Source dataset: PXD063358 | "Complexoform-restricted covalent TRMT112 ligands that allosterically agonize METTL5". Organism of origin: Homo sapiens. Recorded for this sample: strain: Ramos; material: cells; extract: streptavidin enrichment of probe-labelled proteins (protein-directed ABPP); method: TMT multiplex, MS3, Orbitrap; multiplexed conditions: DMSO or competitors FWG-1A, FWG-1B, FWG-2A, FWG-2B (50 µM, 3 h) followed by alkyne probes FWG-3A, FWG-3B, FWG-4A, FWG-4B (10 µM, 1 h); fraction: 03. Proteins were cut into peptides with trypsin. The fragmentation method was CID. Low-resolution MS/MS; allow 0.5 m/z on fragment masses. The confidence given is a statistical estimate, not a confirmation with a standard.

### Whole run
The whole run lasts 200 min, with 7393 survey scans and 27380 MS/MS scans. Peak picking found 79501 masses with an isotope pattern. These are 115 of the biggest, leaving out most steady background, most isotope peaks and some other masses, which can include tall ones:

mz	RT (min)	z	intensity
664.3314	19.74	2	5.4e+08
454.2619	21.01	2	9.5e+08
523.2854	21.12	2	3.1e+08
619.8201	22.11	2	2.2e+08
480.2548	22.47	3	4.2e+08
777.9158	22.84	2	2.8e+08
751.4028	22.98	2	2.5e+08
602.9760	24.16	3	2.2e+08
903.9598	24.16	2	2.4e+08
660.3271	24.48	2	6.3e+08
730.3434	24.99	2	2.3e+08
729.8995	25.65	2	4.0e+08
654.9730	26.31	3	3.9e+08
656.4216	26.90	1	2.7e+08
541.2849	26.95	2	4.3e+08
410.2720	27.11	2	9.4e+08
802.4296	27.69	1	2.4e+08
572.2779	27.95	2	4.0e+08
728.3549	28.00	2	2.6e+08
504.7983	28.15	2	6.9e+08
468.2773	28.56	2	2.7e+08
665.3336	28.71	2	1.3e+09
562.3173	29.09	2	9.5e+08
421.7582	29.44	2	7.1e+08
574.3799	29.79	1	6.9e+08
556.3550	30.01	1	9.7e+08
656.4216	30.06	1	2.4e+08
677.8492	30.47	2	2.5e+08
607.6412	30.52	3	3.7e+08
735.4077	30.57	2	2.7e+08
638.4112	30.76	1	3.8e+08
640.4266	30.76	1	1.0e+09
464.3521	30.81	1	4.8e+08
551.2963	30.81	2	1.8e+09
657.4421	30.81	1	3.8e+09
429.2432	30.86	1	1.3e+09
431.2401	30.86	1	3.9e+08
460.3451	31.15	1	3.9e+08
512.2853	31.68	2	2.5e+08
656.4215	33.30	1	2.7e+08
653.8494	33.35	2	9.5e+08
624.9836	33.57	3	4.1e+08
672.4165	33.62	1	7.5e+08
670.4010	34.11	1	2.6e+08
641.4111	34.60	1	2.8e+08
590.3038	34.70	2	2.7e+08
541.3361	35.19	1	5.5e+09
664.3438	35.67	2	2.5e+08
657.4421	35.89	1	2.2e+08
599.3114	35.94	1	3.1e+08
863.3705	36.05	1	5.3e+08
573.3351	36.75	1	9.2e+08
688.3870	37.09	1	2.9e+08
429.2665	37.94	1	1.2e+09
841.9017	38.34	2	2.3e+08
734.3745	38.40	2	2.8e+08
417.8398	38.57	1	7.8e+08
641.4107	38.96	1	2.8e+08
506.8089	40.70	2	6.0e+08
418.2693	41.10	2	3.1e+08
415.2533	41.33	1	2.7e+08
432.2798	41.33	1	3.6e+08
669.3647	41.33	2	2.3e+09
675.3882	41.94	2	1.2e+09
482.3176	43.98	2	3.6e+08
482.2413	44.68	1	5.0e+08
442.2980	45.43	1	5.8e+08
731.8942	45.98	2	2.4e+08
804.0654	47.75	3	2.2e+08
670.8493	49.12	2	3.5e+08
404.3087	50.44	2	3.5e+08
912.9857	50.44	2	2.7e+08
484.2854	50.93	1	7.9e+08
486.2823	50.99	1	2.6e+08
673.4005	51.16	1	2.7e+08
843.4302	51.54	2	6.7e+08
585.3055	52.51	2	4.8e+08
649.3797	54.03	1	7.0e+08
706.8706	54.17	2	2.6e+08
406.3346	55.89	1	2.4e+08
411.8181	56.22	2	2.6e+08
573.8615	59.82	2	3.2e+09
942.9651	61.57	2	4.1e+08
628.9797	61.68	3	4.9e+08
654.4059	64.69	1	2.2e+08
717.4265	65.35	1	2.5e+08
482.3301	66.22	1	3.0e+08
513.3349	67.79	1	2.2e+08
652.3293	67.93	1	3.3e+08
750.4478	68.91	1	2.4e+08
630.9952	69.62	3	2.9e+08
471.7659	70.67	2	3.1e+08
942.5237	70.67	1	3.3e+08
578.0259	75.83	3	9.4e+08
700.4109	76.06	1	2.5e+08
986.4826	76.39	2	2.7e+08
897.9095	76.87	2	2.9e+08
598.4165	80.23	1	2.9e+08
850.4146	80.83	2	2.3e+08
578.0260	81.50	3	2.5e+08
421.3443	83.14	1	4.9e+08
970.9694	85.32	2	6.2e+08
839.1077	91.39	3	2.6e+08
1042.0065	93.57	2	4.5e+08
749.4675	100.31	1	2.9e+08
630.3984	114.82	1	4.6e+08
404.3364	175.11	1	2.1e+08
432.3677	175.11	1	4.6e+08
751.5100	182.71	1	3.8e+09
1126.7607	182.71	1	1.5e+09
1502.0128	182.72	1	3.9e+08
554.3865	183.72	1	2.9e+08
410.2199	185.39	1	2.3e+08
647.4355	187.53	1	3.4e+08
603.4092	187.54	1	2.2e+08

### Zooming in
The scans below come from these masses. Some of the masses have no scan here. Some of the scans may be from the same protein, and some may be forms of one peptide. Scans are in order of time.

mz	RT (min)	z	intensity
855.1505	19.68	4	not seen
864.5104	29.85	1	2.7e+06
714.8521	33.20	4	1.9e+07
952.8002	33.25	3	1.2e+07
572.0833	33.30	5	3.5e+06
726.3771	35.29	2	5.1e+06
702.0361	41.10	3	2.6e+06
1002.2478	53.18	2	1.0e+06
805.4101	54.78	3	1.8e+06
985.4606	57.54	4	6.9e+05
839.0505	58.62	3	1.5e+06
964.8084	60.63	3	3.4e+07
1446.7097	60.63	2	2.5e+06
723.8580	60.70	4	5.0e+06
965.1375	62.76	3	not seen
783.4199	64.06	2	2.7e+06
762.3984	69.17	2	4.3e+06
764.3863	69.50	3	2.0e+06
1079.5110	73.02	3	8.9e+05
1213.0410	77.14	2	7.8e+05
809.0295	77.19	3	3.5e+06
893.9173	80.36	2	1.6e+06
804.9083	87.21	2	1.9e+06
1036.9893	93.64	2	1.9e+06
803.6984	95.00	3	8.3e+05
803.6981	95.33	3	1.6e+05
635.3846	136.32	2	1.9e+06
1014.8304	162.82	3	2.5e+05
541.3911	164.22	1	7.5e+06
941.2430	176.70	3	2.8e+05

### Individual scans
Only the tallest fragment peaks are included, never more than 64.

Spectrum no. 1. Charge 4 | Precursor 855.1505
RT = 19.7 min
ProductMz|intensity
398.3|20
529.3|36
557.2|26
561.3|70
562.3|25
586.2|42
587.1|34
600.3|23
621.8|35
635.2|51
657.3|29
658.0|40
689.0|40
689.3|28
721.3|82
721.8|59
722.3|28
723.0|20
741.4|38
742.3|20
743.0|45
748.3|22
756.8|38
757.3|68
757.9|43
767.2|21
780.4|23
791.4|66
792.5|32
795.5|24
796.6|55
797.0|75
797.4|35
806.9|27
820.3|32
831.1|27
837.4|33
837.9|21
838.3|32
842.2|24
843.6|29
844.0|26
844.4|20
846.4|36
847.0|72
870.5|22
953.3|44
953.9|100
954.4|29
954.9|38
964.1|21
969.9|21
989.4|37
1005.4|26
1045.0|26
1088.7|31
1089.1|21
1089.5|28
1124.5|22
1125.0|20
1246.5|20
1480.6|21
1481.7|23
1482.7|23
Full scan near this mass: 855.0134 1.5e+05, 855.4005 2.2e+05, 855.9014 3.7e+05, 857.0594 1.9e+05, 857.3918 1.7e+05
Rank 1: [TMTpro]-AGQPHSSSDAAQAPAEQPHSSSDAAQAPC[Carbamidomethyl]PR, high, 99%
Marked peaks: {"398.3": "b5++", "529.3": "y4+", "561.3": "b3+", "562.3": "b3+ isotope", "586.2": "b9++", "600.3": "y5+", "621.8": "b10++", "657.3": "b11++", "721.3": "b12++", "756.8": "b13++", "795.5": "b5+", "846.4": "y25+++", "870.5": "y8+", "953.9": "y18++", "964.1": "b27+++", "969.9": "b17++", "989.4": "y19++", "1088.7": "y21++", "1246.5": "y12+", "1480.6": "y14+", "1481.7": "y14+ isotope"}

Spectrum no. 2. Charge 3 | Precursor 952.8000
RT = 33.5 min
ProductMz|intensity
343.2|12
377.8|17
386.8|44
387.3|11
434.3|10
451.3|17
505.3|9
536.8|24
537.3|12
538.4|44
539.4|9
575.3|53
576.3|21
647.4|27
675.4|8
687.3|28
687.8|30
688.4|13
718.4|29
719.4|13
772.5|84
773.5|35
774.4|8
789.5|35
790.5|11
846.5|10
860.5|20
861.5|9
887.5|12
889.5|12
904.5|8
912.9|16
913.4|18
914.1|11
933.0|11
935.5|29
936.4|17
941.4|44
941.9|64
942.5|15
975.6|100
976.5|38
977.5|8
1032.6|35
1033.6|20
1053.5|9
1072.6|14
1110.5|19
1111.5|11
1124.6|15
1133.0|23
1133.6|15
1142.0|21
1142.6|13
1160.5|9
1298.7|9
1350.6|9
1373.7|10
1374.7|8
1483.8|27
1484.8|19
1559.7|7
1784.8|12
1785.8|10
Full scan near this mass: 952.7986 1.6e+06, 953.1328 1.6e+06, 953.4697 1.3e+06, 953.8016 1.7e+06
Rank 1: [TMTpro]-EAAAAAADGPPAADGEDGQDPHSK[TMTpro], high, 99%
Marked peaks: {"386.8": "y4++", "434.3": "b1+", "451.3": "y1+", "505.3": "b2+", "536.8": "y7++", "538.4": "y2+", "539.4": "y2+ isotope", "647.4": "b4+", "675.4": "y3+", "687.3": "y10++", "718.4": "b5+", "719.4": "b5+ isotope", "772.5": "y4+", "773.5": "y4+ isotope", "789.5": "b6+", "790.5": "b6+ isotope", "860.5": "b7+", "861.5": "b7+ isotope", "887.5": "y5+", "941.9": "y16++", "975.6": "b8+", "976.5": "b8+ isotope", "1032.6": "b9+", "1033.6": "b9+ isotope", "1072.6": "y7+", "1298.7": "y9-H2O+", "1373.7": "y10+", "1374.7": "y10+ isotope", "1483.8": "b14+", "1484.8": "b14+ isotope", "1559.7": "y12+", "1784.8": "b17+", "1785.8": "b17+ isotope"}

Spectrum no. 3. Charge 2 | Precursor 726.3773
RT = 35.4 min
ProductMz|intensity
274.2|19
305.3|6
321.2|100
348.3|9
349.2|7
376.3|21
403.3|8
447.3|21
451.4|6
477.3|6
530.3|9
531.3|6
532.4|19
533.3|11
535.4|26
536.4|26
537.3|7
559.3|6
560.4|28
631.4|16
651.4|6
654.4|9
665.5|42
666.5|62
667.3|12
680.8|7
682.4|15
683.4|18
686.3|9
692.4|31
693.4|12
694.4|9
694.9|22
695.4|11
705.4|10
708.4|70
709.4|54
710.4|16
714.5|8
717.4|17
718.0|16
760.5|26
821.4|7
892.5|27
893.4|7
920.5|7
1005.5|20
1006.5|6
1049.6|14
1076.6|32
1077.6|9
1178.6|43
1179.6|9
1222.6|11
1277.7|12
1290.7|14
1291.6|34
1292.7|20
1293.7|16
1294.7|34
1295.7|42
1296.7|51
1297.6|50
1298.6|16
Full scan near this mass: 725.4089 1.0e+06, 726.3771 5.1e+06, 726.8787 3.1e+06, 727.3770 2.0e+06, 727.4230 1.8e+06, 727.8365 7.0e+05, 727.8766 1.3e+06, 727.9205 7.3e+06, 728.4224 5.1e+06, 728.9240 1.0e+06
Rank 1: [TMTpro]-AAIAEC[Carbamidomethyl]EEVR, high, 99%
Marked peaks: {"274.2": "y2+", "348.3": "a1+", "376.3": "b1+", "403.3": "y3+", "447.3": "b2+", "532.4": "a3+ or y4+", "560.4": "b3+", "631.4": "b4+", "692.4": "y5+", "693.4": "y5+ isotope", "717.4": "parent-H2O++", "760.5": "b5+", "821.4": "y6+", "892.5": "y7+", "893.4": "y7+ isotope", "920.5": "b6+", "1005.5": "y8+", "1006.5": "y8+ isotope", "1049.6": "b7+", "1076.6": "y9+", "1077.6": "y9+ isotope", "1178.6": "b8+", "1179.6": "b8+ isotope", "1277.7": "b9+"}

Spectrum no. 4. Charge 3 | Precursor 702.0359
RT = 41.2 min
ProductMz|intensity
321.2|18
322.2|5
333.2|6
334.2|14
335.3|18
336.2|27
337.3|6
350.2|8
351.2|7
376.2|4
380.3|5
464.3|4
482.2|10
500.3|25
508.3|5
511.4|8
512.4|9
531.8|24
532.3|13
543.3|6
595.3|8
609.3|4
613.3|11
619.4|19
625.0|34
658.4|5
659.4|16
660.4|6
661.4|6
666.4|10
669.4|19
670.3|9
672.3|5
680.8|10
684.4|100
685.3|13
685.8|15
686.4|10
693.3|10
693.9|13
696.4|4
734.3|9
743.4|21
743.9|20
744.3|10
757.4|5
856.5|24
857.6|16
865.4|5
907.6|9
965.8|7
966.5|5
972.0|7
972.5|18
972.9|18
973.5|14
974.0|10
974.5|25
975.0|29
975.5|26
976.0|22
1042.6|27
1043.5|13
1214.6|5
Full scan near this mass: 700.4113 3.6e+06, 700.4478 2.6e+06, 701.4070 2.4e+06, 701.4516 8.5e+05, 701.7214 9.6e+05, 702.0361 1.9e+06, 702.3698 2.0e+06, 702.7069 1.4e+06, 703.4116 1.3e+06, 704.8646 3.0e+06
Rank 1: [TMTpro]-AGGEDRGDGEPVSVVTVR, high, 99%
Marked peaks: {"376.2": "b1+", "380.3": "y7++", "531.8": "b8++", "619.4": "b4+", "625.0": "b10++", "685.8": "y13++", "696.4": "parent-H2O+++", "734.3": "b5+", "743.4": "y14++", "757.4": "b13-H2O++", "856.5": "y8+", "857.6": "y8+ isotope", "965.8": "b17++", "1042.6": "y10+", "1043.5": "y10+ isotope", "1214.6": "y12+"}

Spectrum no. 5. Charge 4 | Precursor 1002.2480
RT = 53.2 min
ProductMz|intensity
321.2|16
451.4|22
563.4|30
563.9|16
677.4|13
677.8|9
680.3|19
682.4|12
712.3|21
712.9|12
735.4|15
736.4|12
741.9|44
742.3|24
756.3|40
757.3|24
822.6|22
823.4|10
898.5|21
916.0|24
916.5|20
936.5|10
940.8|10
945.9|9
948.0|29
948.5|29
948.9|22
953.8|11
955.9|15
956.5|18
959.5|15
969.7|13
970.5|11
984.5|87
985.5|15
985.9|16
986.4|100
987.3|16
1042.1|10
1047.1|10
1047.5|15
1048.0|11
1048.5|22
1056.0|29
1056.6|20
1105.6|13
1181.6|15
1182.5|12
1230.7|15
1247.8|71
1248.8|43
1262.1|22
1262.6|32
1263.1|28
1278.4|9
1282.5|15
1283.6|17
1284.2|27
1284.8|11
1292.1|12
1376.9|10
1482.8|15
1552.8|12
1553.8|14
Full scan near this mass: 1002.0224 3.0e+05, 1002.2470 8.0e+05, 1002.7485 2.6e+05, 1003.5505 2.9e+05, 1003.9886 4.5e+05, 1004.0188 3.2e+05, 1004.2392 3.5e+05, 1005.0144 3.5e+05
Rank 1: [TMTpro]-SK[TMTpro]EGDVEEPTDDSLPTTGDAGGREPM[Oxidation]EEK[TMTpro] at M+1, fairly high, 90%
Marked peaks: {"451.4": "y1+", "563.4": "b5++ or y2-NH3+", "712.3": "y10++", "741.9": "b8++", "898.5": "b11++", "936.5": "y5-NH3+ or b3-NH3+", "948.0": "y15++", "955.9": "b12++", "1047.1": "b14-H2O++", "1048.5": "y17++", "1056.0": "b14++", "1105.6": "y18++", "1262.1": "y21++", "1292.1": "b19++", "1482.8": "b8+"}

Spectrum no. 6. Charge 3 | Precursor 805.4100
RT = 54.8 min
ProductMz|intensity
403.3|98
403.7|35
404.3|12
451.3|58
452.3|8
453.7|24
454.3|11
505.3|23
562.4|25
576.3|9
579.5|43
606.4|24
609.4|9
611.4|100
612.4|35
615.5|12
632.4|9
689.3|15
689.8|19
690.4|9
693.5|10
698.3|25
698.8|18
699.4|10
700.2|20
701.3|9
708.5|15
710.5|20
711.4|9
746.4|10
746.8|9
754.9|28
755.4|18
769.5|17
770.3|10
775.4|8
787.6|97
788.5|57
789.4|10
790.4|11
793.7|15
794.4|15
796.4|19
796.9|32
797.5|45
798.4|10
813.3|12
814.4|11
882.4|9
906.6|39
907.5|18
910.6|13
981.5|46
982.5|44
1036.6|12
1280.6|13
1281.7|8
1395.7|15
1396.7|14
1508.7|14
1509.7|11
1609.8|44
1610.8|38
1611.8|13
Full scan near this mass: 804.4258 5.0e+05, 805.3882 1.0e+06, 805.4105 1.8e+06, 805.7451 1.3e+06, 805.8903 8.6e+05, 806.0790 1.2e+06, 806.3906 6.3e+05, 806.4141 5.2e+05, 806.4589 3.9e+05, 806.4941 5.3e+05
Rank 1: [TMTpro]-SITSNNDDEDLTPEQK[TMTpro], high, 99%
Marked peaks: {"403.3": "y4++", "451.3": "y1+", "452.3": "y1+ isotope", "505.3": "b2+", "562.4": "y2-NH3+", "576.3": "b8++", "579.5": "y2+", "606.4": "b3+", "632.4": "y8++", "689.3": "b10-H2O++", "693.5": "b4+", "698.3": "b10++", "708.5": "y3+", "754.9": "b11++", "790.4": "b5-NH3+", "906.6": "y5+", "907.5": "y5+ isotope", "1036.6": "b7+", "1280.6": "b9+", "1281.7": "b9+ isotope", "1395.7": "b10+", "1396.7": "b10+ isotope", "1508.7": "b11+", "1509.7": "b11+ isotope", "1609.8": "b12+", "1610.8": "b12+ isotope"}

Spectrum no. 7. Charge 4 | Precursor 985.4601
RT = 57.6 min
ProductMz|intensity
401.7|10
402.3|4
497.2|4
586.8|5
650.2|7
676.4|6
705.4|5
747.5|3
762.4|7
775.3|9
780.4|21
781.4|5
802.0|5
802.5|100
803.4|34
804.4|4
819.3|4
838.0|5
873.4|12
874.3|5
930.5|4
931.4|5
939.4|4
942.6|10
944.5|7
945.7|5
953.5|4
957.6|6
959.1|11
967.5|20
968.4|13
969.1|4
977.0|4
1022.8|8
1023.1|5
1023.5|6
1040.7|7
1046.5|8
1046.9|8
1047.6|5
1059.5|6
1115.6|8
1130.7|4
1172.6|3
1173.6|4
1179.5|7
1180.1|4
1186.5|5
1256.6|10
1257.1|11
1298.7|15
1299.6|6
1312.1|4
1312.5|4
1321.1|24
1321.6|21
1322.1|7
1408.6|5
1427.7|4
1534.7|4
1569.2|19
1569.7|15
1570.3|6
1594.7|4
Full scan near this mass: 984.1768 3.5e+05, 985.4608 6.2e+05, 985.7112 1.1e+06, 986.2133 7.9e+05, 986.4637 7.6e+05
Rank 1: VGPADDGPAPSGEEEGEGGGEAGGK[TMTpro]EPAADAAPGPSAAFR, fairly high, 90%
Marked peaks: {"401.7": "y8++", "705.4": "y7+", "762.4": "b9-H2O+", "780.4": "b9+", "781.4": "b9+ isotope", "802.5": "y8+", "803.4": "y8+ isotope", "873.4": "y9+", "874.3": "y9+ isotope", "944.5": "y10+", "959.1": "y17++", "1023.1": "y19++", "1059.5": "y11+", "1130.7": "y12+", "1256.6": "b25++", "1298.7": "y14+", "1299.6": "y14+ isotope", "1321.1": "b26++", "1408.6": "b15+", "1427.7": "y15+", "1569.2": "b32++", "1594.7": "b17+"}

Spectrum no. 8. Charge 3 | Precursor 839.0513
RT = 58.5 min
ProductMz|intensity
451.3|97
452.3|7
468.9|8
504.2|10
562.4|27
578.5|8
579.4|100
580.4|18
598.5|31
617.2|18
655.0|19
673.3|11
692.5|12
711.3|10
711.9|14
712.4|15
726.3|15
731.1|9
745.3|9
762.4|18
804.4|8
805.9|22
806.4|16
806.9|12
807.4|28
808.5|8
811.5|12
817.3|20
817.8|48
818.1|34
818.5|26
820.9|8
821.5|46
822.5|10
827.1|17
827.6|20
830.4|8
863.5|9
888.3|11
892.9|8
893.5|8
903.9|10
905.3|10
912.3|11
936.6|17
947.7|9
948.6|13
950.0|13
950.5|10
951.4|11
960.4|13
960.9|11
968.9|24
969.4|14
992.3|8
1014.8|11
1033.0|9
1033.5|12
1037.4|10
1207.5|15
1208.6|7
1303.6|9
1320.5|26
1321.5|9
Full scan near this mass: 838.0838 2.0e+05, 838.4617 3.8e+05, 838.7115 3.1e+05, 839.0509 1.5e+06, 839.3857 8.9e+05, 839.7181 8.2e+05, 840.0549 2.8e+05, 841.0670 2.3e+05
Rank 1: ENEDENSSSTNLC[Carbamidomethyl]VEDLQK[TMTpro], high, 99%
Marked peaks: {"451.3": "y1+", "452.3": "y1+ isotope", "468.9": "y5++", "562.4": "y2-NH3+", "579.4": "y2+", "580.4": "y2+ isotope", "598.5": "y7++", "617.2": "b5+", "655.0": "y8++", "692.5": "y3+", "711.9": "y9++", "762.4": "y10++", "805.9": "y11++", "807.4": "y4+", "808.5": "y4+ isotope", "888.3": "b8-NH3+", "892.9": "y13++", "905.3": "b8+", "912.3": "b16++", "936.6": "y5+", "950.0": "y14++", "968.9": "b17++", "992.3": "b9+", "1014.8": "y15++", "1033.0": "b18++", "1207.5": "b11+", "1208.6": "b11+ isotope", "1320.5": "b12+", "1321.5": "b12+ isotope"}

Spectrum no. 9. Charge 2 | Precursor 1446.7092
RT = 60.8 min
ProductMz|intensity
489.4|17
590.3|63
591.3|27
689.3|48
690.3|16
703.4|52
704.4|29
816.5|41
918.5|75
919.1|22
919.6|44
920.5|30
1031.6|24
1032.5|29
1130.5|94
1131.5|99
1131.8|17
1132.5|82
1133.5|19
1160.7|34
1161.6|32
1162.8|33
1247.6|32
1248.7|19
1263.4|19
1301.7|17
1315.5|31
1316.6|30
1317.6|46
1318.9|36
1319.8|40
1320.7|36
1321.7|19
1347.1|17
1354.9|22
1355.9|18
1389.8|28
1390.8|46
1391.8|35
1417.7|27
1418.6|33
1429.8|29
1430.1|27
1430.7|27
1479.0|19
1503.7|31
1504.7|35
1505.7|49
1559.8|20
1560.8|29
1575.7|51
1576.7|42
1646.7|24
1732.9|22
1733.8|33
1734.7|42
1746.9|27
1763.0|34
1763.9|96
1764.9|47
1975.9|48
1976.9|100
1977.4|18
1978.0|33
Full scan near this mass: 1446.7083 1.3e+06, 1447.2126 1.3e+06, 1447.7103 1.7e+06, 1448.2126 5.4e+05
Rank 1: [TMTpro]-EGVILTNESAASTGQPDNDVTEGQR, high, 99%
Marked peaks: {"489.4": "y4+", "590.3": "y5+", "591.3": "y5+ isotope", "689.3": "y6+", "690.3": "y6+ isotope", "703.4": "b4+", "704.4": "b4+ isotope", "816.5": "b5+", "918.5": "y8+", "1031.6": "b7+", "1130.5": "y10+", "1160.7": "b8+", "1247.6": "b9+", "1248.7": "b9+ isotope", "1301.7": "b10-NH3+", "1315.5": "y12+", "1316.6": "y12+ isotope", "1318.9": "b10+", "1389.8": "b11+", "1503.7": "y14+", "1504.7": "y14+ isotope", "1559.8": "b13-H2O+", "1560.8": "b13-NH3+", "1732.9": "y17+", "1763.0": "b15+", "1975.9": "y19+"}

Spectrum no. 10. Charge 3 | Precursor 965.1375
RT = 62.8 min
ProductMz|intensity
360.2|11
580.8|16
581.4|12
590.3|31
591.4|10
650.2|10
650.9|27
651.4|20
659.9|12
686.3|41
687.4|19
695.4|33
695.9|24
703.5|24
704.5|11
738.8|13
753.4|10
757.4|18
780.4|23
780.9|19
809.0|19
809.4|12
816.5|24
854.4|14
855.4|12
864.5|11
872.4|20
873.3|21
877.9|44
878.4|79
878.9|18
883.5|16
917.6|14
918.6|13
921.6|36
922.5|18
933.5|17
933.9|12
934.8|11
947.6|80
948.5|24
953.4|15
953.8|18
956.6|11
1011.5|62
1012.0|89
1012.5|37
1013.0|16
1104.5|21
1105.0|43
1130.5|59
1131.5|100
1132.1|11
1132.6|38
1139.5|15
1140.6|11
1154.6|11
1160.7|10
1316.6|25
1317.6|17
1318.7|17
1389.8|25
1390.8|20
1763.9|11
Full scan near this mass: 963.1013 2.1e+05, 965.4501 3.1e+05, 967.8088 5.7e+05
Against scan 9, this peptide measures about 0.99 Da heavier. Shared peaks include that scan's b4+, b5+, b8+, b10+, b11+ and y10+.
Rank 1: [TMTpro]-EGVILTNESAASTGQ[Deamidated]PDNDVTEGQR, medium, 70%; or [TMTpro]-EGVILTNESAASTGQPDN[Deamidated]DVTEGQR, very low, 5%; or [TMTpro]-EGVILTNESAASTGQPDNDVTEGQ[Deamidated]R, very low, 5%; or anything else, very low, 20%
Positional isomers that this scan does not fully resolve.
Marked peaks under the best match: {"360.2": "y3+", "580.8": "b8++", "590.3": "y5+ or b3+", "695.4": "b11++", "703.5": "b4+", "704.5": "b4+ isotope", "738.8": "b12++", "780.4": "b13-H2O++", "809.0": "b14-H2O++", "816.5": "b5+", "917.6": "b6+", "1130.5": "y10+", "1160.7": "b8+", "1316.6": "y12+", "1317.6": "y12+ isotope", "1318.7": "b10+", "1389.8": "b11+", "1390.8": "b11+ isotope", "1763.9": "b15+"}

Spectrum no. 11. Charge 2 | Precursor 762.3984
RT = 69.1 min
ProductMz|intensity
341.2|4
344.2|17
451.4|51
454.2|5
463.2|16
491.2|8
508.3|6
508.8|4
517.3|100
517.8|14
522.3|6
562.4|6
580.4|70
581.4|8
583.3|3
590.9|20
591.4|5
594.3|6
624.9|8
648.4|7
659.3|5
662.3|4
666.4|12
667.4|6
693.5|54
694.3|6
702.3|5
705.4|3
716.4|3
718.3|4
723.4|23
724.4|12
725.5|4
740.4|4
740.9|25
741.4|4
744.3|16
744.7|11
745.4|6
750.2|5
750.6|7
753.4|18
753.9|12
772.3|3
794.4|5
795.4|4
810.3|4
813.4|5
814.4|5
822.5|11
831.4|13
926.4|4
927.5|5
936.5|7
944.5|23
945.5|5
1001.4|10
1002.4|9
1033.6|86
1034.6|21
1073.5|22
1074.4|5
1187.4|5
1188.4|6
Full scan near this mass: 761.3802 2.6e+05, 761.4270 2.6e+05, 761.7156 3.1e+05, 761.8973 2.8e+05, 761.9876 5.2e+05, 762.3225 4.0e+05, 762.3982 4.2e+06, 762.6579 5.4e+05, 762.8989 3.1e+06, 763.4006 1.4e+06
Rank 1: IDDFPNELEK[TMTpro], high, 99%
Marked peaks: {"344.2": "b3+", "451.4": "y1+", "463.2": "a4+", "491.2": "b4+", "517.3": "y6++", "562.4": "y2-H2O+", "580.4": "y2+", "581.4": "y2+ isotope", "590.9": "y7++", "648.4": "y8++", "693.5": "y3+", "694.3": "y3+ isotope", "702.3": "b6+", "753.4": "parent-H2O++", "813.4": "b7-H2O+", "814.4": "b7-NH3+", "822.5": "y4+", "831.4": "b7+", "926.4": "b8-H2O+", "927.5": "b8-NH3+", "936.5": "y5+", "944.5": "b8+", "945.5": "b8+ isotope", "1033.6": "y6+", "1034.6": "y6+ isotope", "1073.5": "b9+", "1074.4": "b9+ isotope"}

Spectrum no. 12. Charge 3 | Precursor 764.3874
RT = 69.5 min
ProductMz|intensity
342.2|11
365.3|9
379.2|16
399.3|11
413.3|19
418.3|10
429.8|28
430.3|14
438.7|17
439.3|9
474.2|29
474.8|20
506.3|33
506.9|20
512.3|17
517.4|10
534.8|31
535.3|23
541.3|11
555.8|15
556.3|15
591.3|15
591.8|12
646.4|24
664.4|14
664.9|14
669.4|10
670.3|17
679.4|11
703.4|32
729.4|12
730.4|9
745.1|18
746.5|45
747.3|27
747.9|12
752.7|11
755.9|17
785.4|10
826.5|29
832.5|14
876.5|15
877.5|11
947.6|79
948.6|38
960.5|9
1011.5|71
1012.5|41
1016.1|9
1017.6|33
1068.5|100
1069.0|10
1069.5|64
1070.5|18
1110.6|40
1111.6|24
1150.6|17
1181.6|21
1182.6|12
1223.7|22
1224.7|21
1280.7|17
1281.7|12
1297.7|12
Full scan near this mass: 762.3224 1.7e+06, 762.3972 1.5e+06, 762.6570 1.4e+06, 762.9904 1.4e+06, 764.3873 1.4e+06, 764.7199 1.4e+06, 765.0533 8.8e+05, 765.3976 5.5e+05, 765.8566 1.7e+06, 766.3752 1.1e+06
Rank 1: [TMTpro]-IVETEAYLGPEDEAAHSR, high, 99%
Marked peaks: {"399.3": "y3+", "418.3": "b1+", "506.3": "y9++", "517.4": "b2+", "534.8": "y10++", "541.3": "y5+", "591.3": "y11++", "646.4": "b3+", "670.3": "y6+", "729.4": "b4-H2O+", "745.1": "b11-H2O++", "785.4": "y7+", "876.5": "b5+", "877.5": "b5+ isotope", "947.6": "b6+", "948.6": "b6+ isotope", "1011.5": "y9+", "1012.5": "y9+ isotope", "1068.5": "y10+", "1110.6": "b7+", "1111.6": "b7+ isotope", "1181.6": "y11+", "1182.6": "y11+ isotope", "1223.7": "b8+", "1224.7": "b8+ isotope", "1280.7": "b9+", "1281.7": "b9+ isotope"}

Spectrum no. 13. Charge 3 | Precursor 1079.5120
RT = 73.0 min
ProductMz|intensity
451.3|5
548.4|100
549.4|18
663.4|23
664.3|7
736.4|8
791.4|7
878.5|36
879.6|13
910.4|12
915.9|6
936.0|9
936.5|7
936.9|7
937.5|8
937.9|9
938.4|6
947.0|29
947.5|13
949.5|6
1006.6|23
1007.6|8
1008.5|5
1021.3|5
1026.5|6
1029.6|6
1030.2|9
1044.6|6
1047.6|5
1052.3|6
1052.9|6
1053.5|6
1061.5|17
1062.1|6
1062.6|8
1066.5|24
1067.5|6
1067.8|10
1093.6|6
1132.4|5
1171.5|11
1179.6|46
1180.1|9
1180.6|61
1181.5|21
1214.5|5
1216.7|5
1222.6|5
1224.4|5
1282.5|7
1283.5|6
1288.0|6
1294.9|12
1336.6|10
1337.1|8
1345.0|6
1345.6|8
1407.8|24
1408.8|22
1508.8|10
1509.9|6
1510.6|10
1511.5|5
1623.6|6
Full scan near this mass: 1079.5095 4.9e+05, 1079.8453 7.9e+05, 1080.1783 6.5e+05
Rank 1: [TMTpro]-ATGSDSSGVIDLTM[Oxidation]DDEESGASQDPK[TMTpro], high, 99%
Marked peaks: {"451.3": "y1+", "548.4": "y2+", "549.4": "y2+ isotope", "663.4": "y3+", "664.3": "y3+ isotope", "736.4": "b5+", "878.5": "y5+", "879.6": "y5+ isotope", "910.4": "b7+", "1006.6": "y7+", "1007.6": "y7+ isotope", "1029.6": "y16++", "1066.5": "b9+", "1067.5": "b9+ isotope", "1093.6": "y8+", "1171.5": "b21-H2O++ or b21-NH3++", "1179.6": "b10+", "1180.1": "b21++", "1214.5": "b22-H2O++", "1222.6": "y9+", "1407.8": "b12+", "1408.8": "b12+ isotope", "1508.8": "b13+", "1509.9": "b13+ isotope"}

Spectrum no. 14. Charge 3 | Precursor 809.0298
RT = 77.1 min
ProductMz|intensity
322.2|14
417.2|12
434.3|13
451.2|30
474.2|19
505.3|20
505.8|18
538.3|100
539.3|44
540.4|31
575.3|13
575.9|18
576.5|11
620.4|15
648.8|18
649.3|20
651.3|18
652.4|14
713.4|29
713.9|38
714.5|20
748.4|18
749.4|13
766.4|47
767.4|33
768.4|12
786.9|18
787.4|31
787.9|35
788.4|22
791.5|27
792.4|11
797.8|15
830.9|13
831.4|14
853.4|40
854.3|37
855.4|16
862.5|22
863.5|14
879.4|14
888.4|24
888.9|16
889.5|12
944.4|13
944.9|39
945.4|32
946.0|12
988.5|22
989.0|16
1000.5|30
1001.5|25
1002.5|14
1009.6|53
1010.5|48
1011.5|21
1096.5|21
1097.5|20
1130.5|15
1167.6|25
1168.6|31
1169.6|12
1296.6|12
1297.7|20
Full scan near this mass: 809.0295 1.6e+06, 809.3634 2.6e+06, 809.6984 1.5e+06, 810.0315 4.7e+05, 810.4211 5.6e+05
Rank 1: [TMTpro]-EGEQNFSAEEFSDISEM[Oxidation]R, high, 99%
Marked peaks: {"322.2": "y2+", "434.3": "b1+", "451.2": "y3+", "538.3": "y4+", "539.3": "y4+ isotope", "620.4": "b3+", "648.8": "b9++", "651.3": "y5+", "713.4": "b10++", "748.4": "b4+", "766.4": "y6+", "786.9": "b11++", "853.4": "y7+", "862.5": "b5+", "863.5": "b5+ isotope", "888.4": "b13++", "944.9": "b14++", "1000.5": "y8+", "1009.6": "b6+", "1096.5": "b7+", "1167.6": "b8+", "1296.6": "b9+"}

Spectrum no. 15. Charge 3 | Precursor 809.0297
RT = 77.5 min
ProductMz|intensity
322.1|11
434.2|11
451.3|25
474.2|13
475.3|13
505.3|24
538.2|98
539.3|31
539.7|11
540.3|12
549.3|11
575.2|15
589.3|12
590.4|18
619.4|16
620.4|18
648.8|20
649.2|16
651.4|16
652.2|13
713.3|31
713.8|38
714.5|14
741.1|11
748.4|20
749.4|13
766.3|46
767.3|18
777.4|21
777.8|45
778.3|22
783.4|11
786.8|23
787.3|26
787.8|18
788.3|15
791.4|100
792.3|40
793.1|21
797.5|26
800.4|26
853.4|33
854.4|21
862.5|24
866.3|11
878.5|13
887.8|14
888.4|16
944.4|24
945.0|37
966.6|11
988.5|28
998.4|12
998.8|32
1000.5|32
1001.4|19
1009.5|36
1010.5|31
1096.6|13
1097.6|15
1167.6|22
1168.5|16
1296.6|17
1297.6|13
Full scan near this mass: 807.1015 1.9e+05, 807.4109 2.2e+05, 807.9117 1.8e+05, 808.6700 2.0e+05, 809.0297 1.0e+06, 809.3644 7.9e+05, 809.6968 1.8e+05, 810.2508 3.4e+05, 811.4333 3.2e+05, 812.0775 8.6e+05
The same precursor as scan 14 and at about the same time. The peaks in common include scan 14's b14++, y2+, y3+, y4+, y5+, y6+, y7+ and y8+.
Rank 1: [TMTpro]-EGEQNFSAEEFSDISEM[Oxidation]R, high, 99%
Marked peaks: {"322.1": "y2+", "434.2": "y3-NH3+ or b1+", "451.3": "y3+", "538.2": "y4+", "539.3": "y4+ isotope", "620.4": "b3+", "648.8": "b9++", "651.4": "y5+", "713.8": "b10++", "748.4": "b4+", "766.3": "y6+", "767.3": "y6+ isotope", "777.8": "b11-H2O++", "786.8": "b11++", "853.4": "y7+", "854.4": "y7+ isotope", "862.5": "b5+", "887.8": "b13++", "944.4": "b14++", "1000.5": "y8+", "1001.4": "y8+ isotope", "1009.5": "b6+", "1096.6": "b7+", "1167.6": "b8+", "1168.5": "b8+ isotope", "1296.6": "b9+", "1297.6": "b9+ isotope"}

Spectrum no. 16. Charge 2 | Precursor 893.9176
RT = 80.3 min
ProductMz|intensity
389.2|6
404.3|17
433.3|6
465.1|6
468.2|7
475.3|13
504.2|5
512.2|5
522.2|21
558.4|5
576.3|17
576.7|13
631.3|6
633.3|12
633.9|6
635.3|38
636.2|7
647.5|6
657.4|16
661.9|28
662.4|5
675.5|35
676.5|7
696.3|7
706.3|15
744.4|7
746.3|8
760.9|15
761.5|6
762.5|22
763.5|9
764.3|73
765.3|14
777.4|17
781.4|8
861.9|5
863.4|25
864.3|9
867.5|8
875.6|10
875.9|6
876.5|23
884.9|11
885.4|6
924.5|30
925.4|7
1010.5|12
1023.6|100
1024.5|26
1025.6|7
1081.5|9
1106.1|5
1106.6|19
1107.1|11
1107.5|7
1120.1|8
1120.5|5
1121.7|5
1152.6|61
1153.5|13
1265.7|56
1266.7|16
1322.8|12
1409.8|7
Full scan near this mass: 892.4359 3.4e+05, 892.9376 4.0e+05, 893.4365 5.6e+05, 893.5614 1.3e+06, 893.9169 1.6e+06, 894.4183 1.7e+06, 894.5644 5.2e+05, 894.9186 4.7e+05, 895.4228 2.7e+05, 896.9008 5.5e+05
Rank 1: [TMTpro]-QSGEAFVELGSEDD, high, 99%
Marked peaks: {"433.3": "b1+", "465.1": "y4+", "504.2": "y5-H2O+", "522.2": "y5+", "635.3": "y6+", "636.2": "y6+ isotope", "706.3": "b4+", "746.3": "y7-H2O+", "764.3": "y7+", "765.3": "y7+ isotope", "777.4": "b5+", "863.4": "y8+", "864.3": "y8+ isotope", "884.9": "parent-H2O++", "924.5": "b6+", "925.4": "b6+ isotope", "1010.5": "y9+", "1023.6": "b7+", "1024.5": "b7+ isotope", "1081.5": "y10+", "1152.6": "b8+", "1153.5": "b8+ isotope", "1265.7": "b9+", "1266.7": "b9+ isotope", "1322.8": "b10+", "1409.8": "b11+"}

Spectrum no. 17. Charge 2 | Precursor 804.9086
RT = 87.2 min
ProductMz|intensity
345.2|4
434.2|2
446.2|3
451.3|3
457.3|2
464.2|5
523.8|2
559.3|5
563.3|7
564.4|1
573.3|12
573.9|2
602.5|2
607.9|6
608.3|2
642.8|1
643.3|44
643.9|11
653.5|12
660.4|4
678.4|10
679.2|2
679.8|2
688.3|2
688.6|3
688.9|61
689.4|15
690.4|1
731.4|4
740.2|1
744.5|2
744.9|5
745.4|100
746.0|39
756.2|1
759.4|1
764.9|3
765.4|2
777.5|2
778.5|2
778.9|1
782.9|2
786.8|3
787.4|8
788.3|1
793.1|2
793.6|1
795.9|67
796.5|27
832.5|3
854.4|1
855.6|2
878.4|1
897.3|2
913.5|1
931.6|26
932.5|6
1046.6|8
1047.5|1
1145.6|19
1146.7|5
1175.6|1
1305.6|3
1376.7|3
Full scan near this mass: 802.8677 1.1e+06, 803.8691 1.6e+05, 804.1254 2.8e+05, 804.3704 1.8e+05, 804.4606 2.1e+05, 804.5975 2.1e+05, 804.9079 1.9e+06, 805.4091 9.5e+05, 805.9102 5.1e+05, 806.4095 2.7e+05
Rank 1: [TMTpro]-EEPATVDVC[Carbamidomethyl]ALT, high, 99%
Marked peaks: {"434.2": "b1+", "446.2": "y4-H2O+", "464.2": "y4+", "678.4": "y6+", "679.2": "y6+ isotope", "731.4": "b4+", "777.5": "y7+", "795.9": "parent-H2O++", "832.5": "b5+", "931.6": "b6+", "932.5": "b6+ isotope", "1046.6": "y10+ or b7+", "1145.6": "b8+", "1146.7": "b8+ isotope", "1305.6": "b9+", "1376.7": "b10+"}

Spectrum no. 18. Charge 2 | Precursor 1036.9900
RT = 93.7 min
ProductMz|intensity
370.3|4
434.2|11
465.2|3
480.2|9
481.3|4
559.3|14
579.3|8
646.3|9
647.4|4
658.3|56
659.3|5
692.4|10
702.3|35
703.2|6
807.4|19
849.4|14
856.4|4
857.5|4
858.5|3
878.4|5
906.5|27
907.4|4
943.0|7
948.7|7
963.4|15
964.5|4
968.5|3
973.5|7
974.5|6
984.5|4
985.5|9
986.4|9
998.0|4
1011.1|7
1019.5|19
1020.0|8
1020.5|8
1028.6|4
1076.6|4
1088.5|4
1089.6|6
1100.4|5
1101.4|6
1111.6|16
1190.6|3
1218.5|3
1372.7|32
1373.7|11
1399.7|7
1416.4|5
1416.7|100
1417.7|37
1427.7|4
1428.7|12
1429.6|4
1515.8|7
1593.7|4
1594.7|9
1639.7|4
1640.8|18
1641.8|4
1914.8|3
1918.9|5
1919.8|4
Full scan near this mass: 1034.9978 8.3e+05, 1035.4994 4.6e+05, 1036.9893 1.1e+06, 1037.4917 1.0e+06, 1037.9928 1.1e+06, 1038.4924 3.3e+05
Rank 1: [TMTpro]-EPDLVDDEGFGDGFTR, fairly high, 90%
Marked peaks: {"434.2": "b1+", "480.2": "y4+", "646.3": "b3+", "647.4": "b3+ isotope", "856.4": "y8+", "968.5": "y9-NH3+", "973.5": "b6+", "985.5": "y9+", "1088.5": "b7+", "1100.4": "y10+", "1427.7": "y13+", "1593.7": "b12+", "1639.7": "y15+"}

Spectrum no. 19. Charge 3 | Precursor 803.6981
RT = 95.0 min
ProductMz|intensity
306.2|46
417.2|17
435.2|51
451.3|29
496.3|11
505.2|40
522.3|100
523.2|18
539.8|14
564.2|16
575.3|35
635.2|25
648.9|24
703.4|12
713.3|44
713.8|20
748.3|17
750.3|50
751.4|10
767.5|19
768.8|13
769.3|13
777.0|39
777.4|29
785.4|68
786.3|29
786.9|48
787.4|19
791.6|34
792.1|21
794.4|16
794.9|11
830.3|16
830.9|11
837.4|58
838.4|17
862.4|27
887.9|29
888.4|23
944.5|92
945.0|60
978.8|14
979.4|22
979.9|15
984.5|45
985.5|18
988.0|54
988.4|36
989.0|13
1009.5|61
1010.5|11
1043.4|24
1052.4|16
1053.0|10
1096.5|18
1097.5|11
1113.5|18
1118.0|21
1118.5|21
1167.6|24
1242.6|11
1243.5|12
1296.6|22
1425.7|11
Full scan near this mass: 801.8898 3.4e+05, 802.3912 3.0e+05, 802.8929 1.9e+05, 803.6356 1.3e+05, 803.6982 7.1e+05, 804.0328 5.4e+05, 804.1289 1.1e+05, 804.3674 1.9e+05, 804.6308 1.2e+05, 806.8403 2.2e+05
Relative to scan 15, the neutral mass is about 15.99 Da lighter. Shared peaks include that scan's b5+, b6+, b7+, b8+, b9+, b11++, b13++ and b14++. Moved by the same mass: that scan's y2+ to 306.2, y3+ to 435.2, y4+ to 522.3, y5+ to 635.2, y6+ to 750.3.
Rank 1: [TMTpro]-EGEQNFSAEEFSDISEMR, high, 99%
Marked peaks: {"306.2": "y2+", "417.2": "y3-H2O+", "435.2": "y3+", "505.2": "y4-NH3+ or b6++", "522.3": "y4+", "523.2": "y4+ isotope", "635.2": "y5+", "713.3": "b10++", "748.3": "b4+", "750.3": "y6+", "751.4": "y6+ isotope", "786.9": "b11++", "830.3": "b12++", "837.4": "y7+", "838.4": "y7+ isotope", "862.4": "b5+", "887.9": "b13++", "944.5": "b14++", "984.5": "y8+", "985.5": "y8+ isotope", "988.0": "b15++", "1009.5": "b6+", "1010.5": "b6+ isotope", "1052.4": "b16++", "1096.5": "b7+", "1097.5": "b7+ isotope", "1113.5": "y9+", "1118.0": "b17++", "1167.6": "b8+", "1242.6": "y10+", "1296.6": "b9+", "1425.7": "b10+"}

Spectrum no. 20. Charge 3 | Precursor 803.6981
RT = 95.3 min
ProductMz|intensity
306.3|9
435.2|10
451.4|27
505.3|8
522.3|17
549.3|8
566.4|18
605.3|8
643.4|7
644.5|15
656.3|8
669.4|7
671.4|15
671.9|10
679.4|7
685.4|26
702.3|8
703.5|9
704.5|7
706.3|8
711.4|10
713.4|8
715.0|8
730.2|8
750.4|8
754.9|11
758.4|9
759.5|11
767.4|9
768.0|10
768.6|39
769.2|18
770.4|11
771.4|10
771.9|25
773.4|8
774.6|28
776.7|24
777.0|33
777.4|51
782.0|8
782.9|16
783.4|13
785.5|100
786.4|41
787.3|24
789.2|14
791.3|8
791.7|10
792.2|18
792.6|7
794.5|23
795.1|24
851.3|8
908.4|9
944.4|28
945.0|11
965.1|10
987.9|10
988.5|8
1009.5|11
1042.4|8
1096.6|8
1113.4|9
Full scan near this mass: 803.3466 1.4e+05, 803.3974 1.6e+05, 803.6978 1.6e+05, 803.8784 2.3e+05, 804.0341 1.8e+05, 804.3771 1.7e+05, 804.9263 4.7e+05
Same precursor as scan 19 and at about the same time. Shared peaks include that scan's b10++, b14++, b15++, y2+, y3+, y4+, y6+ and y9+.
Rank 1: [TMTpro]-EGEQNFSAEEFSDISEMR, fairly high, 90%
Marked peaks: {"306.3": "y2+", "435.2": "y3+", "505.3": "y4-NH3+ or b6++", "522.3": "y4+", "713.4": "b10++", "750.4": "y6+", "774.6": "y13++", "944.4": "b14++", "987.9": "b15++", "1009.5": "b6+", "1096.6": "b7+", "1113.4": "y9+"}

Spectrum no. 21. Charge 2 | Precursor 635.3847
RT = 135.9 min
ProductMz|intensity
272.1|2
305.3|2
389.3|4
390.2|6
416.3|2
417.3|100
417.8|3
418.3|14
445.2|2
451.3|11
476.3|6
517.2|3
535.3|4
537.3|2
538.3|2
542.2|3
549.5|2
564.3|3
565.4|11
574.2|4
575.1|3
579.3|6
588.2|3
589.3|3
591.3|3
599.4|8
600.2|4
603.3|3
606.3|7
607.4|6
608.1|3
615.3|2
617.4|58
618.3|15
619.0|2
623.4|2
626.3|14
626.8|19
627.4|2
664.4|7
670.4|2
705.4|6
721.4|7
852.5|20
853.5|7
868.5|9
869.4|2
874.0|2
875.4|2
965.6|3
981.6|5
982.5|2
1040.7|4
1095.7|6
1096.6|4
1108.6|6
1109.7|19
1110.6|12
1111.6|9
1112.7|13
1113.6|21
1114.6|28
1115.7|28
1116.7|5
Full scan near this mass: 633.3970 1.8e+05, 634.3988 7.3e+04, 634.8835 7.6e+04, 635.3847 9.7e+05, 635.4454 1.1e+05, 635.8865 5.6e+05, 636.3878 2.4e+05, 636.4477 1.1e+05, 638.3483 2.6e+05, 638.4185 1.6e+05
Rank 1: [TMTpro]-LFVGFLNR, high, 99%
Marked peaks: {"272.1": "y2-NH3+", "390.2": "a1+", "418.3": "b1+", "537.3": "a2+", "565.4": "b2+", "606.3": "y5+", "626.3": "parent-H2O++", "664.4": "b3+", "705.4": "y6+", "721.4": "b4+", "852.5": "y7+", "853.5": "y7+ isotope", "868.5": "b5+", "869.4": "b5+ isotope", "981.6": "b6+", "982.5": "b6+ isotope", "1095.7": "b7+", "1096.6": "b7+ isotope"}

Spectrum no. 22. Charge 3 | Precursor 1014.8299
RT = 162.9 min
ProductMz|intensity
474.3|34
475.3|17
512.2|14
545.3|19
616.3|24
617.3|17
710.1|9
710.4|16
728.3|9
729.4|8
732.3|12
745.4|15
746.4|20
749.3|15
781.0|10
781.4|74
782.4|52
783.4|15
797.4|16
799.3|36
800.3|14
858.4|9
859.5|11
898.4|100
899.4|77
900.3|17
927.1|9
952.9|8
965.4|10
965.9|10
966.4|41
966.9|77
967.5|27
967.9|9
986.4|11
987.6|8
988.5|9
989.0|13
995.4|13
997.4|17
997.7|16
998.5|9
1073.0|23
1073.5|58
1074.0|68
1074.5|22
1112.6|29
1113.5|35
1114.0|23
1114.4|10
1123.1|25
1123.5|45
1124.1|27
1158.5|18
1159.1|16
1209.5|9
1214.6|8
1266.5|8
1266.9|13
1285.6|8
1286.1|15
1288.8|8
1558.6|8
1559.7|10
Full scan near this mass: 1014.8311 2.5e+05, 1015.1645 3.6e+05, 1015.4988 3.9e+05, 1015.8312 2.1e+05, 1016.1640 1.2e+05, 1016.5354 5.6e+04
Rank 1: [Acetyl]-VEQLDTAVITPAM[Oxidation]LEEEEQLEAAGLER, fairly high, 90%
Marked peaks: {"474.3": "y4+", "512.2": "b4+", "545.3": "y5+", "616.3": "y6+", "728.3": "b6+", "745.4": "y7+", "781.4": "b7-H2O+", "799.3": "b7+", "800.3": "b7+ isotope", "858.4": "y8+", "898.4": "b8+", "966.4": "y17++", "986.4": "y9+", "987.6": "y9+ isotope", "1073.5": "y19++", "1112.6": "b10+", "1113.5": "y20-H2O++", "1158.5": "y21++", "1209.5": "b11+", "1285.6": "b23++"}

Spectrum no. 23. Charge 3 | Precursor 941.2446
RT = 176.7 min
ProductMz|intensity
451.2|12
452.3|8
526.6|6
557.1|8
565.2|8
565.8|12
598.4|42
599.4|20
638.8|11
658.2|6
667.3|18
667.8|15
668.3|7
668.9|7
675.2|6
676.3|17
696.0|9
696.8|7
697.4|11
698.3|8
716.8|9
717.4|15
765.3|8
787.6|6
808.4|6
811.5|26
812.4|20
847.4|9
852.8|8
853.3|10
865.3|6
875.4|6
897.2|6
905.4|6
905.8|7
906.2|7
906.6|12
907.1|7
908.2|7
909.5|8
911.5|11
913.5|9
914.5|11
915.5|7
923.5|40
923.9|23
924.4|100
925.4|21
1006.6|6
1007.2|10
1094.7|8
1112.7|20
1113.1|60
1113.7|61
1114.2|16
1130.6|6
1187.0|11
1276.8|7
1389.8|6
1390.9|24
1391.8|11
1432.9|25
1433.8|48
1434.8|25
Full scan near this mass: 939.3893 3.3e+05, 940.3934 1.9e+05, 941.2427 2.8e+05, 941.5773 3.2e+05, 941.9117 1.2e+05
Rank 1: [TMTpro]-QIQITQLFGVPVVVALNVFK[TMTpro], high, 99%
Marked peaks: {"451.2": "y1+", "598.4": "y2+", "599.4": "y2+ isotope", "697.4": "y3+", "717.4": "b10++", "765.3": "b11++ or y12-NH3++", "787.6": "b4+", "811.5": "y4+", "847.4": "y13++", "906.6": "y5-H2O+", "914.5": "b14++", "924.4": "y5+", "925.4": "y5+ isotope", "1094.7": "y7+", "1113.1": "b18++", "1276.8": "b8+", "1389.8": "y10+", "1432.9": "b10+"}

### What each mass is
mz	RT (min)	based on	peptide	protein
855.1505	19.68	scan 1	[TMTpro]-AGQPHSSSDAAQAPAEQPHSSSDAAQAPC[Carbamidomethyl]PR	MPG
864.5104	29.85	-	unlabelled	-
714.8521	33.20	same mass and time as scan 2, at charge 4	[TMTpro]-EAAAAAADGPPAADGEDGQDPHSK[TMTpro]	TXNDC5
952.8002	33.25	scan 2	[TMTpro]-EAAAAAADGPPAADGEDGQDPHSK[TMTpro]	TXNDC5
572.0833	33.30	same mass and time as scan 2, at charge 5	[TMTpro]-EAAAAAADGPPAADGEDGQDPHSK[TMTpro]	TXNDC5
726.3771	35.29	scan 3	[TMTpro]-AAIAEC[Carbamidomethyl]EEVR	POLR2M
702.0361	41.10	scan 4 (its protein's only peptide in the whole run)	[TMTpro]-AGGEDRGDGEPVSVVTVR	FHOD1 (rests on one peptide)
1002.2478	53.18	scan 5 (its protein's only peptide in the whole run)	[TMTpro]-SK[TMTpro]EGDVEEPTDDSLPTTGDAGGREPM[Oxidation]EEK[TMTpro] at M+1	GTF3C4 (rests on one peptide)
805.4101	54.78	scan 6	[TMTpro]-SITSNNDDEDLTPEQK[TMTpro]	TCF4
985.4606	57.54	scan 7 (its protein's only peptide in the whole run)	VGPADDGPAPSGEEEGEGGGEAGGK[TMTpro]EPAADAAPGPSAAFR	GTF3C4 (rests on one peptide)
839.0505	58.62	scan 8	ENEDENSSSTNLC[Carbamidomethyl]VEDLQK[TMTpro]	HELLS
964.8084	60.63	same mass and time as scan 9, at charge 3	[TMTpro]-EGVILTNESAASTGQPDNDVTEGQR	NSUN2
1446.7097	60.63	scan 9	[TMTpro]-EGVILTNESAASTGQPDNDVTEGQR	NSUN2
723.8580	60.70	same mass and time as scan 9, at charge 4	[TMTpro]-EGVILTNESAASTGQPDNDVTEGQR	NSUN2
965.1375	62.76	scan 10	[TMTpro]-EGVILTNESAASTGQ[Deamidated]PDNDVTEGQR (site uncertain)	NSUN2
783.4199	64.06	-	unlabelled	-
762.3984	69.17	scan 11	IDDFPNELEK[TMTpro]	HELLS
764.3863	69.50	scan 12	[TMTpro]-IVETEAYLGPEDEAAHSR	MPG
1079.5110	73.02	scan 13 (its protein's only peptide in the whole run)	[TMTpro]-ATGSDSSGVIDLTM[Oxidation]DDEESGASQDPK[TMTpro]	ATF7IP (rests on one peptide)
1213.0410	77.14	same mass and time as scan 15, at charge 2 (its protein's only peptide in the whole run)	[TMTpro]-EGEQNFSAEEFSDISEM[Oxidation]R	NCKAP1L (rests on one peptide)
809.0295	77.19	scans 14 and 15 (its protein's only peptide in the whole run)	[TMTpro]-EGEQNFSAEEFSDISEM[Oxidation]R	NCKAP1L (rests on one peptide)
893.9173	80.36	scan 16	[TMTpro]-QSGEAFVELGSEDD	HNRNPF
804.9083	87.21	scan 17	[TMTpro]-EEPATVDVC[Carbamidomethyl]ALT	OGFOD2
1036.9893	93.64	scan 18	[TMTpro]-EPDLVDDEGFGDGFTR	OGFOD2
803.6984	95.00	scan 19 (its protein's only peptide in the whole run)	[TMTpro]-EGEQNFSAEEFSDISEMR	NCKAP1L (rests on one peptide)
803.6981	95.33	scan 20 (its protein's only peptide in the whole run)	[TMTpro]-EGEQNFSAEEFSDISEMR	NCKAP1L (rests on one peptide)
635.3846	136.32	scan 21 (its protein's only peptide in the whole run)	[TMTpro]-LFVGFLNR	SMPD4 (rests on one peptide)
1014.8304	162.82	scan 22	[Acetyl]-VEQLDTAVITPAM[Oxidation]LEEEEQLEAAGLER	HELLS
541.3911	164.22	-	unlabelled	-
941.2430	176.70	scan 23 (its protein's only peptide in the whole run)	[TMTpro]-QIQITQLFGVPVVVALNVFK[TMTpro]	MTHFD1L (rests on one peptide)

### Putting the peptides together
- Scans 1 and 12: 2 peptides of DNA-3-methyladenine glycosylase (MPG, P29372). These scans cover residues 28-58 and 121-138 of its 298 residues.
- Scans 5 and 7: 2 peptides of General transcription factor 3C polypeptide 4 (GTF3C4, Q9UKN8). These scans cover residues 9-48 and 640-668 of its 822 residues.
- Scans 8, 11 and 22: 3 peptides of Lymphoid-specific helicase (HELLS, Q9NRZ9). These scans cover residues 18-44, 157-175 and 521-530 of its 838 residues.
- Scans 17 and 18: 2 peptides of 2-oxoglutarate and iron-dependent oxygenase domain-containing protein 2 (OGFOD2, Q6N063). These scans cover residues 323-350 of its 350 residues.